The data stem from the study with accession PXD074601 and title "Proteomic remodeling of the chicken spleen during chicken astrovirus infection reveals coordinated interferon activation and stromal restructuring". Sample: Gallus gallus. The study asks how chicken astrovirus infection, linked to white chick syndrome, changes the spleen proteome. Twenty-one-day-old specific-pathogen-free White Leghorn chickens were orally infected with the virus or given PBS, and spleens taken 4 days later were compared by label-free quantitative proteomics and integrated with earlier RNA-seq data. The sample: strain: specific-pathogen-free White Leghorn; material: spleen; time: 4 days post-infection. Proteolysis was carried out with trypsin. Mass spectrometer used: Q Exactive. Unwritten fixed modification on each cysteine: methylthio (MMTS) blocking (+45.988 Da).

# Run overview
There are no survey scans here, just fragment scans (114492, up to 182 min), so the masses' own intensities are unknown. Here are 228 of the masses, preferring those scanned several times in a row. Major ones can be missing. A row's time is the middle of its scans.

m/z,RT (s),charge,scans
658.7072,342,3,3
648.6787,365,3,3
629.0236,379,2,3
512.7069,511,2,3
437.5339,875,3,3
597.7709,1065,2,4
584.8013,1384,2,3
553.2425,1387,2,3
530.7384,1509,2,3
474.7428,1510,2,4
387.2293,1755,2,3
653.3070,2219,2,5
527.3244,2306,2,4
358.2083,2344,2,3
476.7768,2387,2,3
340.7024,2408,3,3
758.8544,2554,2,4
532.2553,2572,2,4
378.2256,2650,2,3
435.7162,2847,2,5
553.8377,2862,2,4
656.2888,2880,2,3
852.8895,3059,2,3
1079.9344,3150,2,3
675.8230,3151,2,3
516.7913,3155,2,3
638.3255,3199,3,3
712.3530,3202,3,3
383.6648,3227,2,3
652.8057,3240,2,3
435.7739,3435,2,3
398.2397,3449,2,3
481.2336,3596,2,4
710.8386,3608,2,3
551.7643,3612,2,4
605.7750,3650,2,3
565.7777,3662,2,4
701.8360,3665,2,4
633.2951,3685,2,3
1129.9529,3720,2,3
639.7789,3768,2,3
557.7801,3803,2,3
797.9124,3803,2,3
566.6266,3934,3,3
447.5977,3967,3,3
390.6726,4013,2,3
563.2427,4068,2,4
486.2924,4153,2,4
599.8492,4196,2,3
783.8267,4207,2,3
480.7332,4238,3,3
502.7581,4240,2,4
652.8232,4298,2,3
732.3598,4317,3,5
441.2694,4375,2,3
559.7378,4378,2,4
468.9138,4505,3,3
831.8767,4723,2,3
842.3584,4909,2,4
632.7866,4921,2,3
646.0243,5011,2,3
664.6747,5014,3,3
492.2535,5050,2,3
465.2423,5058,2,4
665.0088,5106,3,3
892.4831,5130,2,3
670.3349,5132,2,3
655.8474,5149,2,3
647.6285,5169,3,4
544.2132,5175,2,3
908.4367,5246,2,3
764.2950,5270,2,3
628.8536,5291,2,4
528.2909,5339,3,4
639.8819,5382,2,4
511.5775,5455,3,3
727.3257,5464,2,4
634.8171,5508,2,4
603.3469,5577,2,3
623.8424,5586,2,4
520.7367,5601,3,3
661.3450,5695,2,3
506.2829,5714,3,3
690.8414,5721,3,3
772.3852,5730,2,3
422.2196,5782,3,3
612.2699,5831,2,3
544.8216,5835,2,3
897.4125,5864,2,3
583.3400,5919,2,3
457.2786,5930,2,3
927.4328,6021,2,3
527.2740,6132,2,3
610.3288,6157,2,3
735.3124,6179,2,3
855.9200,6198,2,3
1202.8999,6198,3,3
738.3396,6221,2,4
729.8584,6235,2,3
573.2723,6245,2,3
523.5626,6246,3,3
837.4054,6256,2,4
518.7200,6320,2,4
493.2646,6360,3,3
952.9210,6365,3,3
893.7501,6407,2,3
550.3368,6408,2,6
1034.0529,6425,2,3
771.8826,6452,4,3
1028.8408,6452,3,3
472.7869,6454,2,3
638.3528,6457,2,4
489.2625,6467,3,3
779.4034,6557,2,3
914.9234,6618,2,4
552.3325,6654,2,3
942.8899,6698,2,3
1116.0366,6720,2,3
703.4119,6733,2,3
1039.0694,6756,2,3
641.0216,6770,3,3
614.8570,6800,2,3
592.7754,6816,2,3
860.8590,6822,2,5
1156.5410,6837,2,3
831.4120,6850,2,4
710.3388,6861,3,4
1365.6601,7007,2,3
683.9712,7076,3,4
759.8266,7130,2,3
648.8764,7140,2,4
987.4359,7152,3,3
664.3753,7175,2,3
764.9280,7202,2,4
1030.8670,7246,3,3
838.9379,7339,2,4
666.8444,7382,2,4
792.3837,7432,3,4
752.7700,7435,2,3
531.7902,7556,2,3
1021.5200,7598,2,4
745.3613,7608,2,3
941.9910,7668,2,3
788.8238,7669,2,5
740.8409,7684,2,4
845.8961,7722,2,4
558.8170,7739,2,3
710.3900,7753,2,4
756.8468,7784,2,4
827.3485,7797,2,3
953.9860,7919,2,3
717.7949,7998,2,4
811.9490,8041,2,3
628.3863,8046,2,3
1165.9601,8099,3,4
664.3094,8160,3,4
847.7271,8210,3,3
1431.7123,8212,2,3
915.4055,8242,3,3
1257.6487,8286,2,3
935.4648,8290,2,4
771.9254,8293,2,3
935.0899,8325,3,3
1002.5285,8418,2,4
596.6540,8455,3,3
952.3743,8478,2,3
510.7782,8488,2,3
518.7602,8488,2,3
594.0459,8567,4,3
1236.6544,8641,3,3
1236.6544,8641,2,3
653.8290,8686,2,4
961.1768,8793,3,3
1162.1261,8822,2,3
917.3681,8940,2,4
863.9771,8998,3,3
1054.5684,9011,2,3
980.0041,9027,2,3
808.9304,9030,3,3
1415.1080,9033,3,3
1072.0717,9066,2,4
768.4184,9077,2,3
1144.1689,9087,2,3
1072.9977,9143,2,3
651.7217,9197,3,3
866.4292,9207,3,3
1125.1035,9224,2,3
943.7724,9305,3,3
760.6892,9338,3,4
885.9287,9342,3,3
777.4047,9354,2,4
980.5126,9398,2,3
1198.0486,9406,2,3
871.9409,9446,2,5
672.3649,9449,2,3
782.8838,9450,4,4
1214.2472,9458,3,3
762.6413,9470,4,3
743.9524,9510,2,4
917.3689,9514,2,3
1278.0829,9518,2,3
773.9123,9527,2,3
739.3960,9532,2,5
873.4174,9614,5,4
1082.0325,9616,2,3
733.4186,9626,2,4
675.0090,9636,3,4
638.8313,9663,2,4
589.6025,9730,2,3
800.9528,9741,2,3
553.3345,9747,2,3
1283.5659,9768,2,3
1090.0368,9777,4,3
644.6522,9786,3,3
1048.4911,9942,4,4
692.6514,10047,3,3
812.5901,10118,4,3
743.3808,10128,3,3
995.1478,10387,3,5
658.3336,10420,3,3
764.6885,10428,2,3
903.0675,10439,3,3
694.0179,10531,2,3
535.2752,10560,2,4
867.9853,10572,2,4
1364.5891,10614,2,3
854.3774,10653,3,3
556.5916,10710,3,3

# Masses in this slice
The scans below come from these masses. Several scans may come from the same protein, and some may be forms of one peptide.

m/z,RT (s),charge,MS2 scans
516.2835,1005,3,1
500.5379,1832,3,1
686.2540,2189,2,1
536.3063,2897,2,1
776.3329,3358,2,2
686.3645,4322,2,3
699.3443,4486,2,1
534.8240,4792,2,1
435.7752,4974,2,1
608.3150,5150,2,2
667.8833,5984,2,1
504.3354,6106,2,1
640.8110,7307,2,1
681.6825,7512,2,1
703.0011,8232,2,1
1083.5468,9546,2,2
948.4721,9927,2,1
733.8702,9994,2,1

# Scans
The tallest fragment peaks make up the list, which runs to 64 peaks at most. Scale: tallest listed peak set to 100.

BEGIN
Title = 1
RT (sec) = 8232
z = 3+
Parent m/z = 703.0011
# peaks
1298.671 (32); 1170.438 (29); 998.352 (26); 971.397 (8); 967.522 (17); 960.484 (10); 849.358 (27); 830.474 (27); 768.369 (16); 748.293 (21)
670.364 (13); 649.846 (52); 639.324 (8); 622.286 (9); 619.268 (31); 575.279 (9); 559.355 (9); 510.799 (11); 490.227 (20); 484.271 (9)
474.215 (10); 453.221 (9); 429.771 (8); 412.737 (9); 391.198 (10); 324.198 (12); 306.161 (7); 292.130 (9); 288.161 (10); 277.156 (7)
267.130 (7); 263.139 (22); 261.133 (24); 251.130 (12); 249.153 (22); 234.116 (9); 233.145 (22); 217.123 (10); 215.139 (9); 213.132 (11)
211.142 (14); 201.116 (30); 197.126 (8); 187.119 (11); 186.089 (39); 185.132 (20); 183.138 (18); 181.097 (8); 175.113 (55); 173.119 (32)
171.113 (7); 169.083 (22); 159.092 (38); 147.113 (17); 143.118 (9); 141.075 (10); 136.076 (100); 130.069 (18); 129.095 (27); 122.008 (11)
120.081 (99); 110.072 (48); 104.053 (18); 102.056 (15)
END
Assignment: YPLLLHSITACTEEAEDR
Probability: 90%
Other contenders: n/a
Annotated peaks:
mz,ion
136.08,imm Y
110.07,imm H
619.27,y5
1170.44,y10
849.36,y7
998.35,y8
490.23,y4
102.06,imm E
510.80,b9-H2O++
412.74,b7++

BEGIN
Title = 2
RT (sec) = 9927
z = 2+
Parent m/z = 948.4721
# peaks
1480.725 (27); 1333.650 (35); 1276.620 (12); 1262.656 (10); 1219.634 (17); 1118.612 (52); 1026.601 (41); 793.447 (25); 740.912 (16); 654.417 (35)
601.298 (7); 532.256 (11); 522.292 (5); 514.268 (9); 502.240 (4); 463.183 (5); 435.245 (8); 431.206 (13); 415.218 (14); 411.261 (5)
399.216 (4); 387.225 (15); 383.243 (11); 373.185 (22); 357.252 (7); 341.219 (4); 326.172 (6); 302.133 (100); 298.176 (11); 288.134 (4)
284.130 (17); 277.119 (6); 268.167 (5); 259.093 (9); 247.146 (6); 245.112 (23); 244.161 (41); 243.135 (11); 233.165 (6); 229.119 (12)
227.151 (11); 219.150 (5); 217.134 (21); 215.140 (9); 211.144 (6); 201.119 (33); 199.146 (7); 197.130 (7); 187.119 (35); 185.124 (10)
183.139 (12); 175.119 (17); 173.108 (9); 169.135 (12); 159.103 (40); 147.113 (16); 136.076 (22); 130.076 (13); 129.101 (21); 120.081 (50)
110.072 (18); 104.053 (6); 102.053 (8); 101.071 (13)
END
Assignment: SVDIFGCTPFQPSLLPK selected as M+1
Probability: 99%
Other contenders: n/a
Annotated peaks:
mz,ion
302.13,b3
120.08,imm F
1026.60,y9
244.16,y2
1333.65,y12
654.42,y6
1480.73,y13
373.19,internal PFQ
129.10,y1-H2O
284.13,b3-H2O
147.11,y1
387.23,a4
415.22,b4
101.07,imm Q
1276.62,y11
298.18,internal PSL
601.30,b6-H2O
357.25,y3
411.26,internal PSLL

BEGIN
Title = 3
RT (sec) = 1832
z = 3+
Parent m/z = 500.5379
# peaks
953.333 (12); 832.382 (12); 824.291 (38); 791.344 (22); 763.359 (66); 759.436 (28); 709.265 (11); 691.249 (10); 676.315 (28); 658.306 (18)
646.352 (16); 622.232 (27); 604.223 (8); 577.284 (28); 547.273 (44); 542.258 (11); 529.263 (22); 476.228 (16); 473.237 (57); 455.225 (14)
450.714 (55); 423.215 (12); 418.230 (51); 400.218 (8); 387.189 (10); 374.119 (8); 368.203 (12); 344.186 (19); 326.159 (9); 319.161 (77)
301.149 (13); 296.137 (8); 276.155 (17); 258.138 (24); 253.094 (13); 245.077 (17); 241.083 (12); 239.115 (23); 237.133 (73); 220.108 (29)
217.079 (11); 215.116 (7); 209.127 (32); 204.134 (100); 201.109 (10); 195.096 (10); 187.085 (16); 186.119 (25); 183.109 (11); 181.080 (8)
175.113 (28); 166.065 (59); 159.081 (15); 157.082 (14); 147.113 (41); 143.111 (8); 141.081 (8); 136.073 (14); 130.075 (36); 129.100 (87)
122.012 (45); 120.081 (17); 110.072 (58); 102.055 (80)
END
Assignment: KGTGECSDEEVDGK
Probability: 99%
Other contenders: n/a
Annotated peaks:
mz,ion
204.13,y2
102.06,imm E
319.16,y3
473.24,b5
418.23,y4
547.27,y5
147.11,y1
824.29,b8
676.32,y6
622.23,b6
529.26,y5-H2O
791.34,y7
658.31,y6-H2O
455.23,b5-H2O
301.15,y3-H2O
953.33,b9
709.27,b7
691.25,b7-H2O
400.22,y4-H2O
604.22,b6-H2O
374.12,internal DEE

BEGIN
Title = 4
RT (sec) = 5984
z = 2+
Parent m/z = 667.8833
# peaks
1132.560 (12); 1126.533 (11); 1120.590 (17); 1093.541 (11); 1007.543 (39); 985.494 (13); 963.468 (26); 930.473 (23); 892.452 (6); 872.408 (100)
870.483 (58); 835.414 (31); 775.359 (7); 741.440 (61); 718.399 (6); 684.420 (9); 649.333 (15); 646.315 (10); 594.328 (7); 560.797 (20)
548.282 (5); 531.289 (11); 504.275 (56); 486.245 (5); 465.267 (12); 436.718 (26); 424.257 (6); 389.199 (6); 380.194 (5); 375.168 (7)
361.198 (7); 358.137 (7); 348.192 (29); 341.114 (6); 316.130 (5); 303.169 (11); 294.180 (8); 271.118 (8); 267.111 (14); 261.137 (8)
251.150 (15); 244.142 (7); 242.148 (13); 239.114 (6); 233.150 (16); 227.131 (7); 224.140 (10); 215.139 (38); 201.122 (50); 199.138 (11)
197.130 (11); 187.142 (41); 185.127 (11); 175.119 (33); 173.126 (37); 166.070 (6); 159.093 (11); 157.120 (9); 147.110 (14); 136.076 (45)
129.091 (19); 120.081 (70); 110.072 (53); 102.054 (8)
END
Assignment: TLLHEGPLIWR
Probability: 99%
Other contenders: n/a
Annotated peaks:
mz,ion
741.44,y6
870.48,y7
504.28,y8++
110.07,imm H
187.14,a2
1007.54,y8
215.14,b2
175.12,y1
159.09,imm W
197.13,b2-H2O
684.42,y5
102.05,imm E
594.33,b5
361.20,y2
380.19,internal LHE

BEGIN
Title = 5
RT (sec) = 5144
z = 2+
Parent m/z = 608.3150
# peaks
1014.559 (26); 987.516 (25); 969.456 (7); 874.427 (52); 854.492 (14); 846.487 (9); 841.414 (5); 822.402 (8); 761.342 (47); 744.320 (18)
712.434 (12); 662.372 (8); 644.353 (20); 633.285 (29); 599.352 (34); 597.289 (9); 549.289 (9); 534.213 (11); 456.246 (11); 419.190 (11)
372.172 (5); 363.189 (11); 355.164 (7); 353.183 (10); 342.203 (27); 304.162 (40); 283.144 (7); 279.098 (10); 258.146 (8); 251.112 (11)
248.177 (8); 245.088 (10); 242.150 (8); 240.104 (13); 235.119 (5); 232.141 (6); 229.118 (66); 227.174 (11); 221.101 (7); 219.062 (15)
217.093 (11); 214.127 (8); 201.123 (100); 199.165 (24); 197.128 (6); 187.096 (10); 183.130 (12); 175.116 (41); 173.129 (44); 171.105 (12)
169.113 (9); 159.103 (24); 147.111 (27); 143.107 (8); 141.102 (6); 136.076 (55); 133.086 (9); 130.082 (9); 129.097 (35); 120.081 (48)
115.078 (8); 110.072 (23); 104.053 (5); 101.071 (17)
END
Assignment: DILLQVDDER
Probability: 99%
Other contenders: n/a
Annotated peaks:
mz,ion
201.12,a2
229.12,b2
874.43,y7
761.34,y6
304.16,y2
633.29,y5
342.20,b3
987.52,y8
744.32,y6-NH3
101.07,imm Q
534.21,y4
419.19,y3
456.25,internal LQVD
372.17,y6-H2O++

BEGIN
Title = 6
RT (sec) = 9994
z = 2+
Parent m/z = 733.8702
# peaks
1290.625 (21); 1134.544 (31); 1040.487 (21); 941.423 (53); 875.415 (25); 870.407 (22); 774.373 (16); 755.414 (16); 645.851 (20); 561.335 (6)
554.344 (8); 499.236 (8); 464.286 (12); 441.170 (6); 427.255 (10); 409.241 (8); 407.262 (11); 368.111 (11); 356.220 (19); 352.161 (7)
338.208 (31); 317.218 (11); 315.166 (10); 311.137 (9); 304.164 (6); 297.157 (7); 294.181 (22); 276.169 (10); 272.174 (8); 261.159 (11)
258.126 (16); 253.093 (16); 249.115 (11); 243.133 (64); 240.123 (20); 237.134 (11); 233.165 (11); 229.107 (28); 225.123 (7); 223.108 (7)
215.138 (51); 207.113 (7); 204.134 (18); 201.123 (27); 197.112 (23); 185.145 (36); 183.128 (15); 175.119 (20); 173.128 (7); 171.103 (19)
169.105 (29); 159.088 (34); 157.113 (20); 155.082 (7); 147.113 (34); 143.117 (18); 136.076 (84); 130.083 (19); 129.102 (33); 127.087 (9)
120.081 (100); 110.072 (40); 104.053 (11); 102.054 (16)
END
Assignment: ELLAVACEQFLGK
Probability: 99%
Other contenders: n/a
Annotated peaks:
mz,ion
120.08,imm F
243.13,b2
941.42,y8
215.14,a2
147.11,y1
129.10,y1-H2O
338.21,b3-H2O
1040.49,y9
356.22,b3
204.13,y2
102.05,a1
464.29,y4
317.22,y3
427.26,b4
409.24,b4-H2O
225.12,b2-H2O

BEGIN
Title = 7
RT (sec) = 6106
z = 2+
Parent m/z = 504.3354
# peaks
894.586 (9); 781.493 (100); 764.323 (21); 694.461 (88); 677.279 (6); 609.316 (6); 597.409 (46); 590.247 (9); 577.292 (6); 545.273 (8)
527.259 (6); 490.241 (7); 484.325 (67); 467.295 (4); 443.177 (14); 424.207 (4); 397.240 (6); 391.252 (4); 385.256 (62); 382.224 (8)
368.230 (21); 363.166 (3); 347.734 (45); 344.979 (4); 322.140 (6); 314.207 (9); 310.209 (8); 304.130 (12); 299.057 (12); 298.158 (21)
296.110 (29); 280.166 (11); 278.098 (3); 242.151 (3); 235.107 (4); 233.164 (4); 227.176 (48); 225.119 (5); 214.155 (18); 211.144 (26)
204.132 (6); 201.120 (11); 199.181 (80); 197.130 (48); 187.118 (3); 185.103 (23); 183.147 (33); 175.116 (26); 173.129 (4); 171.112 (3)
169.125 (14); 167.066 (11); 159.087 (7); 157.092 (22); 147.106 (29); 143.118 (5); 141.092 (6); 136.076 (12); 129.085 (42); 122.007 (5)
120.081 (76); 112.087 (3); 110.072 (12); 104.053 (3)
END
Assignment: LLSPIVPLR
Probability: 99%
Other contenders: n/a
Annotated peaks:
mz,ion
781.49,y7
694.46,y6
199.18,a2
484.33,y4
385.26,y3
227.18,b2
197.13,internal VP
597.41,y5
347.73,y6++
211.14,internal PI
368.23,y3-NH3
894.59,y8
314.21,b3
467.30,y4-NH3
391.25,y7++
112.09,imm R-NH3

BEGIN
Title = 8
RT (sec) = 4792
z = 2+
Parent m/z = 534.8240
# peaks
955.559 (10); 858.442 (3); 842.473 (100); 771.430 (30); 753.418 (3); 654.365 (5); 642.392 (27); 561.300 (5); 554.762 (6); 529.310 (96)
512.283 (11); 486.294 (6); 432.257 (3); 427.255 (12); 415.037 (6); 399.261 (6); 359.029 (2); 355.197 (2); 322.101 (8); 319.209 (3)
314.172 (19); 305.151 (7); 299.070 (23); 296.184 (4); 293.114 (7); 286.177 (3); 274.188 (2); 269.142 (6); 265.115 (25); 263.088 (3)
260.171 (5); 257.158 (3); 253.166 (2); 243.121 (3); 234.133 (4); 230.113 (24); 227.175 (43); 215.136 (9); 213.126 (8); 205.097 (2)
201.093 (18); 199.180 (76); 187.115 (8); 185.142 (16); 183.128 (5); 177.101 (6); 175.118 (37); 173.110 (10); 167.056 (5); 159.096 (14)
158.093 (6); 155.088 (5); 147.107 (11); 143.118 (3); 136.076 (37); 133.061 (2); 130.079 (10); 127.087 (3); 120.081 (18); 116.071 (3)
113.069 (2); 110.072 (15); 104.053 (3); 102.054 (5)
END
Assignment: LLAEIPASVR
Probability: 99%
Other contenders: n/a
Annotated peaks:
mz,ion
842.47,y8
529.31,y5
199.18,a2
227.18,b2
175.12,y1
771.43,y7
642.39,y6
314.17,internal LAE
427.26,b4
512.28,y5-NH3
955.56,y9
158.09,y1-NH3
399.26,a4
102.05,imm E
257.16,y2-NH3
432.26,y4
753.42,y7-H2O
355.20,internal PASV
274.19,y2

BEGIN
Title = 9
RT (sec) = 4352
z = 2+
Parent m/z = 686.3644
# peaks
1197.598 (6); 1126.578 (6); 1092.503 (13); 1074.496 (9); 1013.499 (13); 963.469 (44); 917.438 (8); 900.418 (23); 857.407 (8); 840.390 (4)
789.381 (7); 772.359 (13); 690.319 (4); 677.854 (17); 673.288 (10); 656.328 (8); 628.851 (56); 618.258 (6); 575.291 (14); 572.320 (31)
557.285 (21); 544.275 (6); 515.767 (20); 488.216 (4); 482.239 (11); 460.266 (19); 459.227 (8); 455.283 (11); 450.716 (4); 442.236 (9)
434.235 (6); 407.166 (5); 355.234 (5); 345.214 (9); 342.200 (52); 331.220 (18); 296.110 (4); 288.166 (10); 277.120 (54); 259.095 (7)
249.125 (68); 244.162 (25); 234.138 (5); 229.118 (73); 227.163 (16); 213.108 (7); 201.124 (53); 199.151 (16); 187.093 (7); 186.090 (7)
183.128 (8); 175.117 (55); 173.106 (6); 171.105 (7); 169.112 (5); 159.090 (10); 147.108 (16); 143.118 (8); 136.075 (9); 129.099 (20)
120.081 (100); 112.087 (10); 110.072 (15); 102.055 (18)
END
Compared with scan 5, this peptide measures about 156.10 Da heavier. Shared peaks include scan 5's b2 and b3. Moved by the same mass: scan 5's y2 to 460.27 (y3 here), y3 to 575.29 (y4 here), y4 to 690.32 (y5 here), y5 to 789.38 (y6 here), y6 to 917.44 (y7 here).
Assignment: DILLQVDDERR
Probability: 99%
Other contenders: n/a
Annotated peaks:
mz,ion
229.12,b2
628.85,y10++
175.12,y1
201.12,a2
342.20,b3
572.32,y9++
900.42,y7-NH3
557.29,y4-H2O
515.77,y8++
460.27,y3
102.06,imm E
331.22,y2
677.85,prec-NH3++
575.29,y4
772.36,y6-NH3
1013.50,y8-NH3
455.28,b4
673.29,y5-NH3
112.09,imm R-NH3
459.23,y7++
917.44,y7
789.38,y6
1197.60,b10
1126.58,y9-NH3
355.23,internal LLQ
690.32,y5
450.72,y7-NH3++

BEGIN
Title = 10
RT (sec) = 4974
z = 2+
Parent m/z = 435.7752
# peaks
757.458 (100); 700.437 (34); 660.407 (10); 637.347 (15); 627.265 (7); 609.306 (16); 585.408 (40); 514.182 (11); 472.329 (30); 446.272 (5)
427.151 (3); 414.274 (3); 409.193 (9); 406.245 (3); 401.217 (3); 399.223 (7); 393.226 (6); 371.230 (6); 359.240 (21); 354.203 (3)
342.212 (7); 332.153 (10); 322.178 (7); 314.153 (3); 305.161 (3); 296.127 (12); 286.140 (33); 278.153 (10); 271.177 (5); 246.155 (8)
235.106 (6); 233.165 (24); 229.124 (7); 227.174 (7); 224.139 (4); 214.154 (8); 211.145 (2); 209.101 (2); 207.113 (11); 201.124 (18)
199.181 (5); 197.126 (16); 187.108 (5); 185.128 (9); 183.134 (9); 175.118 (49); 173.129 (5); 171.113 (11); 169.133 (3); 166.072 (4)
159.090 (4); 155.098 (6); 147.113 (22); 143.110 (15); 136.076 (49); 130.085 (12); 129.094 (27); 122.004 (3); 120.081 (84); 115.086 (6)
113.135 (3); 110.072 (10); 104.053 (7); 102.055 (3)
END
Assignment: IGDLLLAR
Probability: 99%
Other contenders: n/a
Annotated peaks:
mz,ion
757.46,y7
175.12,y1
585.41,y5
700.44,y6
286.14,b3
472.33,y4
359.24,y3
171.11,b2
246.16,y2
342.21,y3-NH3
399.22,b4
371.23,a4

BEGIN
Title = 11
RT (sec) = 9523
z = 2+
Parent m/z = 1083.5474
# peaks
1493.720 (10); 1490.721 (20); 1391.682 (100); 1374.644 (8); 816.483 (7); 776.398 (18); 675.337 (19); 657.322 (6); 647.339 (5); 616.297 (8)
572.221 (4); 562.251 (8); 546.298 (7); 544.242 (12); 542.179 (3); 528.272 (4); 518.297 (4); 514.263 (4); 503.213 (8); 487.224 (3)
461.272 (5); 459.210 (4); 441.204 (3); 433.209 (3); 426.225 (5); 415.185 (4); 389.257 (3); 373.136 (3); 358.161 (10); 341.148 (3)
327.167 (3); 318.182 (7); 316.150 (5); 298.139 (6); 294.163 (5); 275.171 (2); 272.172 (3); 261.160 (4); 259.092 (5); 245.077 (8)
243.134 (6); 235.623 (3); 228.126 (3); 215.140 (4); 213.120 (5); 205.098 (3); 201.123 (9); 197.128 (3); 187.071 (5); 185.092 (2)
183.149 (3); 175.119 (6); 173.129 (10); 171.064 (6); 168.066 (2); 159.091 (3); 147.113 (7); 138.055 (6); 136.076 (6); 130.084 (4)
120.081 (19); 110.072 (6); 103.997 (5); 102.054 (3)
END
Assignment: EDLFGLVPFEEITGSQQQK selected as M+1
Probability: 98%
Other contenders: n/a
Annotated peaks:
mz,ion
1391.68,y12
120.08,imm F
675.34,b6
544.24,b5-H2O
358.16,b3
245.08,b2
503.21,internal PFEE
616.30,internal PFEEI
1374.64,y12-NH3
562.25,b5
318.18,internal LFG
147.11,y1
243.13,internal EI
657.32,b6-H2O
259.09,internal EE
647.34,a6
514.26,y4-NH3
130.08,y1-NH3
215.14,internal IT
261.16,internal LF
102.05,a1
433.21,internal DLFG
205.10,internal FG
487.22,b4-H2O
197.13,internal VP
275.17,y2

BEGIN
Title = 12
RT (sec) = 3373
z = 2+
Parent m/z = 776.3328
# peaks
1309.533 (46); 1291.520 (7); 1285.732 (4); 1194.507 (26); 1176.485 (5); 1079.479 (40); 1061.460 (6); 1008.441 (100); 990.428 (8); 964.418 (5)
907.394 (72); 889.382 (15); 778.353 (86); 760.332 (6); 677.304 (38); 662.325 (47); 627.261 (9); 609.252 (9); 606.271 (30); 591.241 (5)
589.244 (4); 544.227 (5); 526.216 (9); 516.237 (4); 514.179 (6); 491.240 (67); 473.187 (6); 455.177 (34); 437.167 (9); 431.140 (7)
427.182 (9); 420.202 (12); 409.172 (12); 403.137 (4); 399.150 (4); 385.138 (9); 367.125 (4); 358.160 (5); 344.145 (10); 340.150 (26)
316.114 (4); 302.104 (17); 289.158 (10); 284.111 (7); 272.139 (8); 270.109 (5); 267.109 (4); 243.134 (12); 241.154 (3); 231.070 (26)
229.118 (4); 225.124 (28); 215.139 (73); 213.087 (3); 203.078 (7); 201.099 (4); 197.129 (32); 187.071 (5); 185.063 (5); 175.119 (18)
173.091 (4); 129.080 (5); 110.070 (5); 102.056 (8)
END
Assignment: ELDDATETADAMNR
Probability: 99%
Other contenders: n/a
Annotated peaks:
mz,ion
1008.44,y9
778.35,y7
215.14,a2
907.39,y8
491.24,y4
1309.53,y12
1079.48,y10
677.30,y6
455.18,b4-H2O
606.27,y5
225.12,b2-H2O
1194.51,y11
340.15,b3-H2O
175.12,y1
889.38,y8-H2O
243.13,b2
420.20,y3
344.15,internal LDD
526.22,b5-H2O
627.26,b6-H2O
990.43,y9-H2O
102.06,a1
1291.52,y12-H2O
473.19,b4
1061.46,y10-H2O
358.16,b3
544.23,b5
1176.49,y11-H2O
187.07,internal DA
229.12,internal LD
173.09,internal AT
589.24,y5-NH3

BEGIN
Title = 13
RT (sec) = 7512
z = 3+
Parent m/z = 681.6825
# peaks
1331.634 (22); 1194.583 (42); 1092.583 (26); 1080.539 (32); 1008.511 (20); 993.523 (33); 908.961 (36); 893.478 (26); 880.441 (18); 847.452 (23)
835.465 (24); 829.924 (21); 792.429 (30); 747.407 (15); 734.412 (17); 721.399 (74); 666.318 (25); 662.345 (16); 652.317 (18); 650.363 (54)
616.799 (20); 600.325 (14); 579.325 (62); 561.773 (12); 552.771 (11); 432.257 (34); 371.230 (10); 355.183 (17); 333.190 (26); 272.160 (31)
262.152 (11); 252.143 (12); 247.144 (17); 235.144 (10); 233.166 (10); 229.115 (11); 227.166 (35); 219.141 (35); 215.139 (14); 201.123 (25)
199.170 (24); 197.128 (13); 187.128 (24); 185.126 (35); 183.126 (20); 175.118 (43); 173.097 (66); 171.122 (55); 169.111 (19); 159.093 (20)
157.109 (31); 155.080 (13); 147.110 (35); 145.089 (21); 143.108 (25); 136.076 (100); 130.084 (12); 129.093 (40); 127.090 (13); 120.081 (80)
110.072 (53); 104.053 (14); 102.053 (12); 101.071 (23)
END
Assignment: unknown

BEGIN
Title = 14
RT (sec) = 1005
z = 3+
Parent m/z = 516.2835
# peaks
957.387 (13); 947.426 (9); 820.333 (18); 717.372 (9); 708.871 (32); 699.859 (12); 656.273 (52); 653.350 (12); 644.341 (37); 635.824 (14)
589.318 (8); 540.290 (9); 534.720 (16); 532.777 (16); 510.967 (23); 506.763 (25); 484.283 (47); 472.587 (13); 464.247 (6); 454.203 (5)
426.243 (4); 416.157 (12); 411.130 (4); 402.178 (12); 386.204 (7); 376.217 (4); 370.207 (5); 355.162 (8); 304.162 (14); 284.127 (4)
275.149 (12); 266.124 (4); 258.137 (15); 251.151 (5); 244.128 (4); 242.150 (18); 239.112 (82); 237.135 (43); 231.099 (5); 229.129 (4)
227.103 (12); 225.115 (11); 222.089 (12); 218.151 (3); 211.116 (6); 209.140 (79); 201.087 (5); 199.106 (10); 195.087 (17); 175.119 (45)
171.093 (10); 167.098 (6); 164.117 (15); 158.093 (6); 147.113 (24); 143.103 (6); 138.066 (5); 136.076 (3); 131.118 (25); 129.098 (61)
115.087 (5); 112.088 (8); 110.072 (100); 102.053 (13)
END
Assignment: LQQLHHLHHQQK
Probability: 99%
Other contenders: n/a
Annotated peaks:
mz,ion
110.07,imm H
708.87,y11-NH3++
147.11,y1
242.15,b2
532.78,y8++
653.35,y10++
717.37,y11++
540.29,y4
589.32,y9++
386.20,y3-NH3
464.25,y7++
370.21,b3

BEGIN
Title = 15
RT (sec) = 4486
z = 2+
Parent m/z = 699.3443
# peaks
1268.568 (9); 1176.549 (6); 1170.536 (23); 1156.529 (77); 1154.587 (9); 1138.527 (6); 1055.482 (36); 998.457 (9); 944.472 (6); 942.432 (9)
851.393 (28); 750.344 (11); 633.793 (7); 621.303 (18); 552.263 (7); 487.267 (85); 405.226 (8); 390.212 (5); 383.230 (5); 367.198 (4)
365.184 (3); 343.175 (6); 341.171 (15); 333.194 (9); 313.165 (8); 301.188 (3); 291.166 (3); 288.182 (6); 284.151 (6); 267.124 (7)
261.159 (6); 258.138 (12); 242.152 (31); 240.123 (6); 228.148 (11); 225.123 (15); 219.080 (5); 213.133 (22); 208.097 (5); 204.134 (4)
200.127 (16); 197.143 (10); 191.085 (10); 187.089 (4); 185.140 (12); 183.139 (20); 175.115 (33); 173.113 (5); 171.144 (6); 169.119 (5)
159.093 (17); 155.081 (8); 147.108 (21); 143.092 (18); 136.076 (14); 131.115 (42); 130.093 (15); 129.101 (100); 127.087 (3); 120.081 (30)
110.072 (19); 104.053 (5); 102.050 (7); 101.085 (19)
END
Assignment: LQTGFTESEVMR
Probability: 90%
Other contenders: n/a
Annotated peaks:
mz,ion
1156.53,y10
1055.48,y9
242.15,b2
120.08,imm F
851.39,y7
621.30,y5
225.12,b2-NH3
750.34,y6
998.46,y8
405.23,y3
633.79,y11-H2O++
1138.53,y10-H2O
104.05,imm M

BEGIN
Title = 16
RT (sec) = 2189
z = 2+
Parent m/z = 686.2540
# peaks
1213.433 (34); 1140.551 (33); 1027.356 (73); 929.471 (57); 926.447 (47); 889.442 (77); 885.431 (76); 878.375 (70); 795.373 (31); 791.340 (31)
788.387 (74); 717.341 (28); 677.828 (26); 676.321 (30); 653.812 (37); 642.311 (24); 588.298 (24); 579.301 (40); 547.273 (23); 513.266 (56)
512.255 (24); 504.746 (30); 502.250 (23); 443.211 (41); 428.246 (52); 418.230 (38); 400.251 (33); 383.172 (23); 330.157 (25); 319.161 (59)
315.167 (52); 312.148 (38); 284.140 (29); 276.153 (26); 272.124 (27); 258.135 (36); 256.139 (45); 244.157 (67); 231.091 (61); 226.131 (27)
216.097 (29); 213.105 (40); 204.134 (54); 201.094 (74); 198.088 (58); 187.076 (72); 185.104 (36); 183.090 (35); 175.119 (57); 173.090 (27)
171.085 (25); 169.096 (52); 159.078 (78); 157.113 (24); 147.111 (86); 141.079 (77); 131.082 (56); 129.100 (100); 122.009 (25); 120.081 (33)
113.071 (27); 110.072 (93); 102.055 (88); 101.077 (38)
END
Against scan 3, this peptide measures about 128.10 Da lighter. Shared peaks include that scan's y1, y2, y3, y4, y5, y6 and y7.
Assignment: GTGECSDEEVDGK
Probability: 99%
Other contenders: n/a
Annotated peaks:
mz,ion
102.06,imm E
147.11,y1
159.08,b2
1027.36,y9
878.38,y8
319.16,y3
198.09,b3-H2O
131.08,a2
204.13,y2
418.23,y4
1213.43,y11
791.34,y7
676.32,y6
216.10,b3
272.12,internal VDG
547.27,y5

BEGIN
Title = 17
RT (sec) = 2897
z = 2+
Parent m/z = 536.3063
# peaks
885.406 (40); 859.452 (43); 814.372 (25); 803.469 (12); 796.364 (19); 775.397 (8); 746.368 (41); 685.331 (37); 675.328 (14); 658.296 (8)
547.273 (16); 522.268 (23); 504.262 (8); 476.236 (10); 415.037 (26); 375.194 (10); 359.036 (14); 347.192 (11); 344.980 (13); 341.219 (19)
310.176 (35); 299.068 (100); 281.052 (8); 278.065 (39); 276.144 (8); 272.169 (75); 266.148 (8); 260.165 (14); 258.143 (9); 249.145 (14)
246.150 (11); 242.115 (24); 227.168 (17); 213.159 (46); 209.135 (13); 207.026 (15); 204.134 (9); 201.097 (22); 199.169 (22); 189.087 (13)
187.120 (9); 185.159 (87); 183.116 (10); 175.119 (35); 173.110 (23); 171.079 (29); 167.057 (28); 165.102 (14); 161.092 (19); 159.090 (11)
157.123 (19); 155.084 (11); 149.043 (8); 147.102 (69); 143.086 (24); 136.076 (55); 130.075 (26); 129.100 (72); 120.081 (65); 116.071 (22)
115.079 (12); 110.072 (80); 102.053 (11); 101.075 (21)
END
Assignment: VLLAQAEAEK
Probability: 90%
Other contenders: n/a
Annotated peaks:
mz,ion
213.16,b2
859.45,y8
746.37,y7
547.27,y5
675.33,y6
347.19,y3
476.24,y4
258.14,y2-H2O
658.30,y6-NH3
Probably co-isolated: STAEYFAER, charge 2, m/z 537.25; its peaks: y1 175.12, b2 189.09, y4 522.27, y5 685.33, y6 814.37, y7 885.41

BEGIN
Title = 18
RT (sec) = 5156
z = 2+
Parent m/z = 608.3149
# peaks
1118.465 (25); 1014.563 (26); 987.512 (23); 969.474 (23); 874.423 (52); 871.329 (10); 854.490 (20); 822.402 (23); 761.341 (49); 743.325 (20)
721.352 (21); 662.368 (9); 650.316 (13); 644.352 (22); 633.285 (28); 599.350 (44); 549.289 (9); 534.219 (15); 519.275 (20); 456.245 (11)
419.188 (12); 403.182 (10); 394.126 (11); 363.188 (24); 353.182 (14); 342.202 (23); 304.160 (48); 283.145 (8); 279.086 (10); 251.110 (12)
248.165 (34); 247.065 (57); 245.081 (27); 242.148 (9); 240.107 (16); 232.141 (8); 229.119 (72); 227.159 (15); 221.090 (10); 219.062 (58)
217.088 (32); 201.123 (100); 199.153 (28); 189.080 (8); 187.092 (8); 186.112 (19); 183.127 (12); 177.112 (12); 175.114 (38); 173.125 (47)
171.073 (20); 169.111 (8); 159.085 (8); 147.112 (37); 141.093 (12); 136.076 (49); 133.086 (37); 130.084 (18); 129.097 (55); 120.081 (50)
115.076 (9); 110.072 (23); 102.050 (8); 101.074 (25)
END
The same precursor as scan 5 and at about the same time. The peaks in common include scan 5's b3, y2, y3, y4, y5, y6, y7 and y8.
Assignment: DILLQVDDER
Probability: 99%
Other contenders: n/a
Annotated peaks:
mz,ion
201.12,a2
229.12,b2
874.42,y7
761.34,y6
304.16,y2
633.29,y5
987.51,y8
342.20,b3
743.33,y6-H2O
534.22,y4
419.19,y3
456.25,internal LQVD

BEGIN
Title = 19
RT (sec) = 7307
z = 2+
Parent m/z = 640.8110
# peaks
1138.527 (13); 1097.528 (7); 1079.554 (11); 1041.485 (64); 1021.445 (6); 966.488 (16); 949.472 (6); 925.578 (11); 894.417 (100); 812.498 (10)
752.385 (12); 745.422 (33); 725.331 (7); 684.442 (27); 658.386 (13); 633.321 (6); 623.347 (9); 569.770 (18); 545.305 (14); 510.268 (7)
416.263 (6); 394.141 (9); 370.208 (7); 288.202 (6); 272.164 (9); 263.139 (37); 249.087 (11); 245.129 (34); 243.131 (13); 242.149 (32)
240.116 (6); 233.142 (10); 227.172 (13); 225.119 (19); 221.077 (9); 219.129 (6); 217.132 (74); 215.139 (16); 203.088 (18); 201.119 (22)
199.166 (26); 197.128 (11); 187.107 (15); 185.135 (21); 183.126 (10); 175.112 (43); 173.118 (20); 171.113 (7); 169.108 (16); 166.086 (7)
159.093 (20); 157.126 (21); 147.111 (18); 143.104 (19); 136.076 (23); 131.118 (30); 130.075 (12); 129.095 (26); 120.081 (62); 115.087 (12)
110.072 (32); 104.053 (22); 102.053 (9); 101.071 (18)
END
Assignment: AAPFCSLEQLR
Probability: 99%
Other contenders: n/a
Annotated peaks:
mz,ion
894.42,y7
1041.49,y8
120.08,imm F
745.42,y6
101.07,imm Q
569.77,y9++
545.31,y4
658.39,y5
1138.53,y9
115.09,a2
416.26,y3
288.20,y2

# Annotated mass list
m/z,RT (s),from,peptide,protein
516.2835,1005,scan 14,LQQLHHLHHQQK,BMP2K
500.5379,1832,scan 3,KGTGECSDEEVDGK,MYH9
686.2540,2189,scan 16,GTGECSDEEVDGK,MYH9
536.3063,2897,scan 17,VLLAQAEAEK,FLOT2
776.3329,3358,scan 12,ELDDATETADAMNR,MYH9
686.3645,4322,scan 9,DILLQVDDERR,MYH9
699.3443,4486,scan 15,LQTGFTESEVMR,BMP2K
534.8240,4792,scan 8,LLAEIPASVR,FLOT2
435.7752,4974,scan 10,IGDLLLAR,DH domain-containing protein (A0A8V0WZG3)
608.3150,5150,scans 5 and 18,DILLQVDDER,MYH9
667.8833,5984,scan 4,TLLHEGPLIWR,DH domain-containing protein (A0A8V0WZG3)
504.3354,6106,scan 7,LLSPIVPLR,DH domain-containing protein (A0A8V0WZG3)
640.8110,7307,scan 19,AAPFCSLEQLR,DH domain-containing protein (A0A8V0WZG3)
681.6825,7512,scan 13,no label,-
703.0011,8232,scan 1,YPLLLHSITACTEEAEDR,DH domain-containing protein (A0A8V0WZG3)
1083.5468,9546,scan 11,EDLFGLVPFEEITGSQQQK selected as M+1,BMP2K
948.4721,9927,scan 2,SVDIFGCTPFQPSLLPK selected as M+1,BMP2K
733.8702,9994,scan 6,ELLAVACEQFLGK,FLOT2

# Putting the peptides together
- Scans 1, 4, 7, 10 and 19: 5 peptides of DH domain-containing protein (A0A8V0WZG3). These scans cover residues 38-48, 400-407, 476-493, 555-565 and 610-618 of its 658 residues.
- Scans 2, 11, 14 and 15: 4 peptides of non-specific serine/threonine protein kinase (BMP2K, E1C764). These scans cover residues 138-149, 439-450, 890-906 and 912-930 of its 1121 residues.
- Scans 3, 5, 9, 12, 16 and 18: 5 peptides of Myosin-9 (MYH9, P14105). These scans cover residues 1846-1856, 1898-1911 and 1936-1949 of its 1959 residues.
- Scans 6, 8 and 17: 3 peptides of Flotillin (FLOT2, A0A8V1AMJ3). These scans cover residues 145-157, 372-381 and 461-470 of its 491 residues.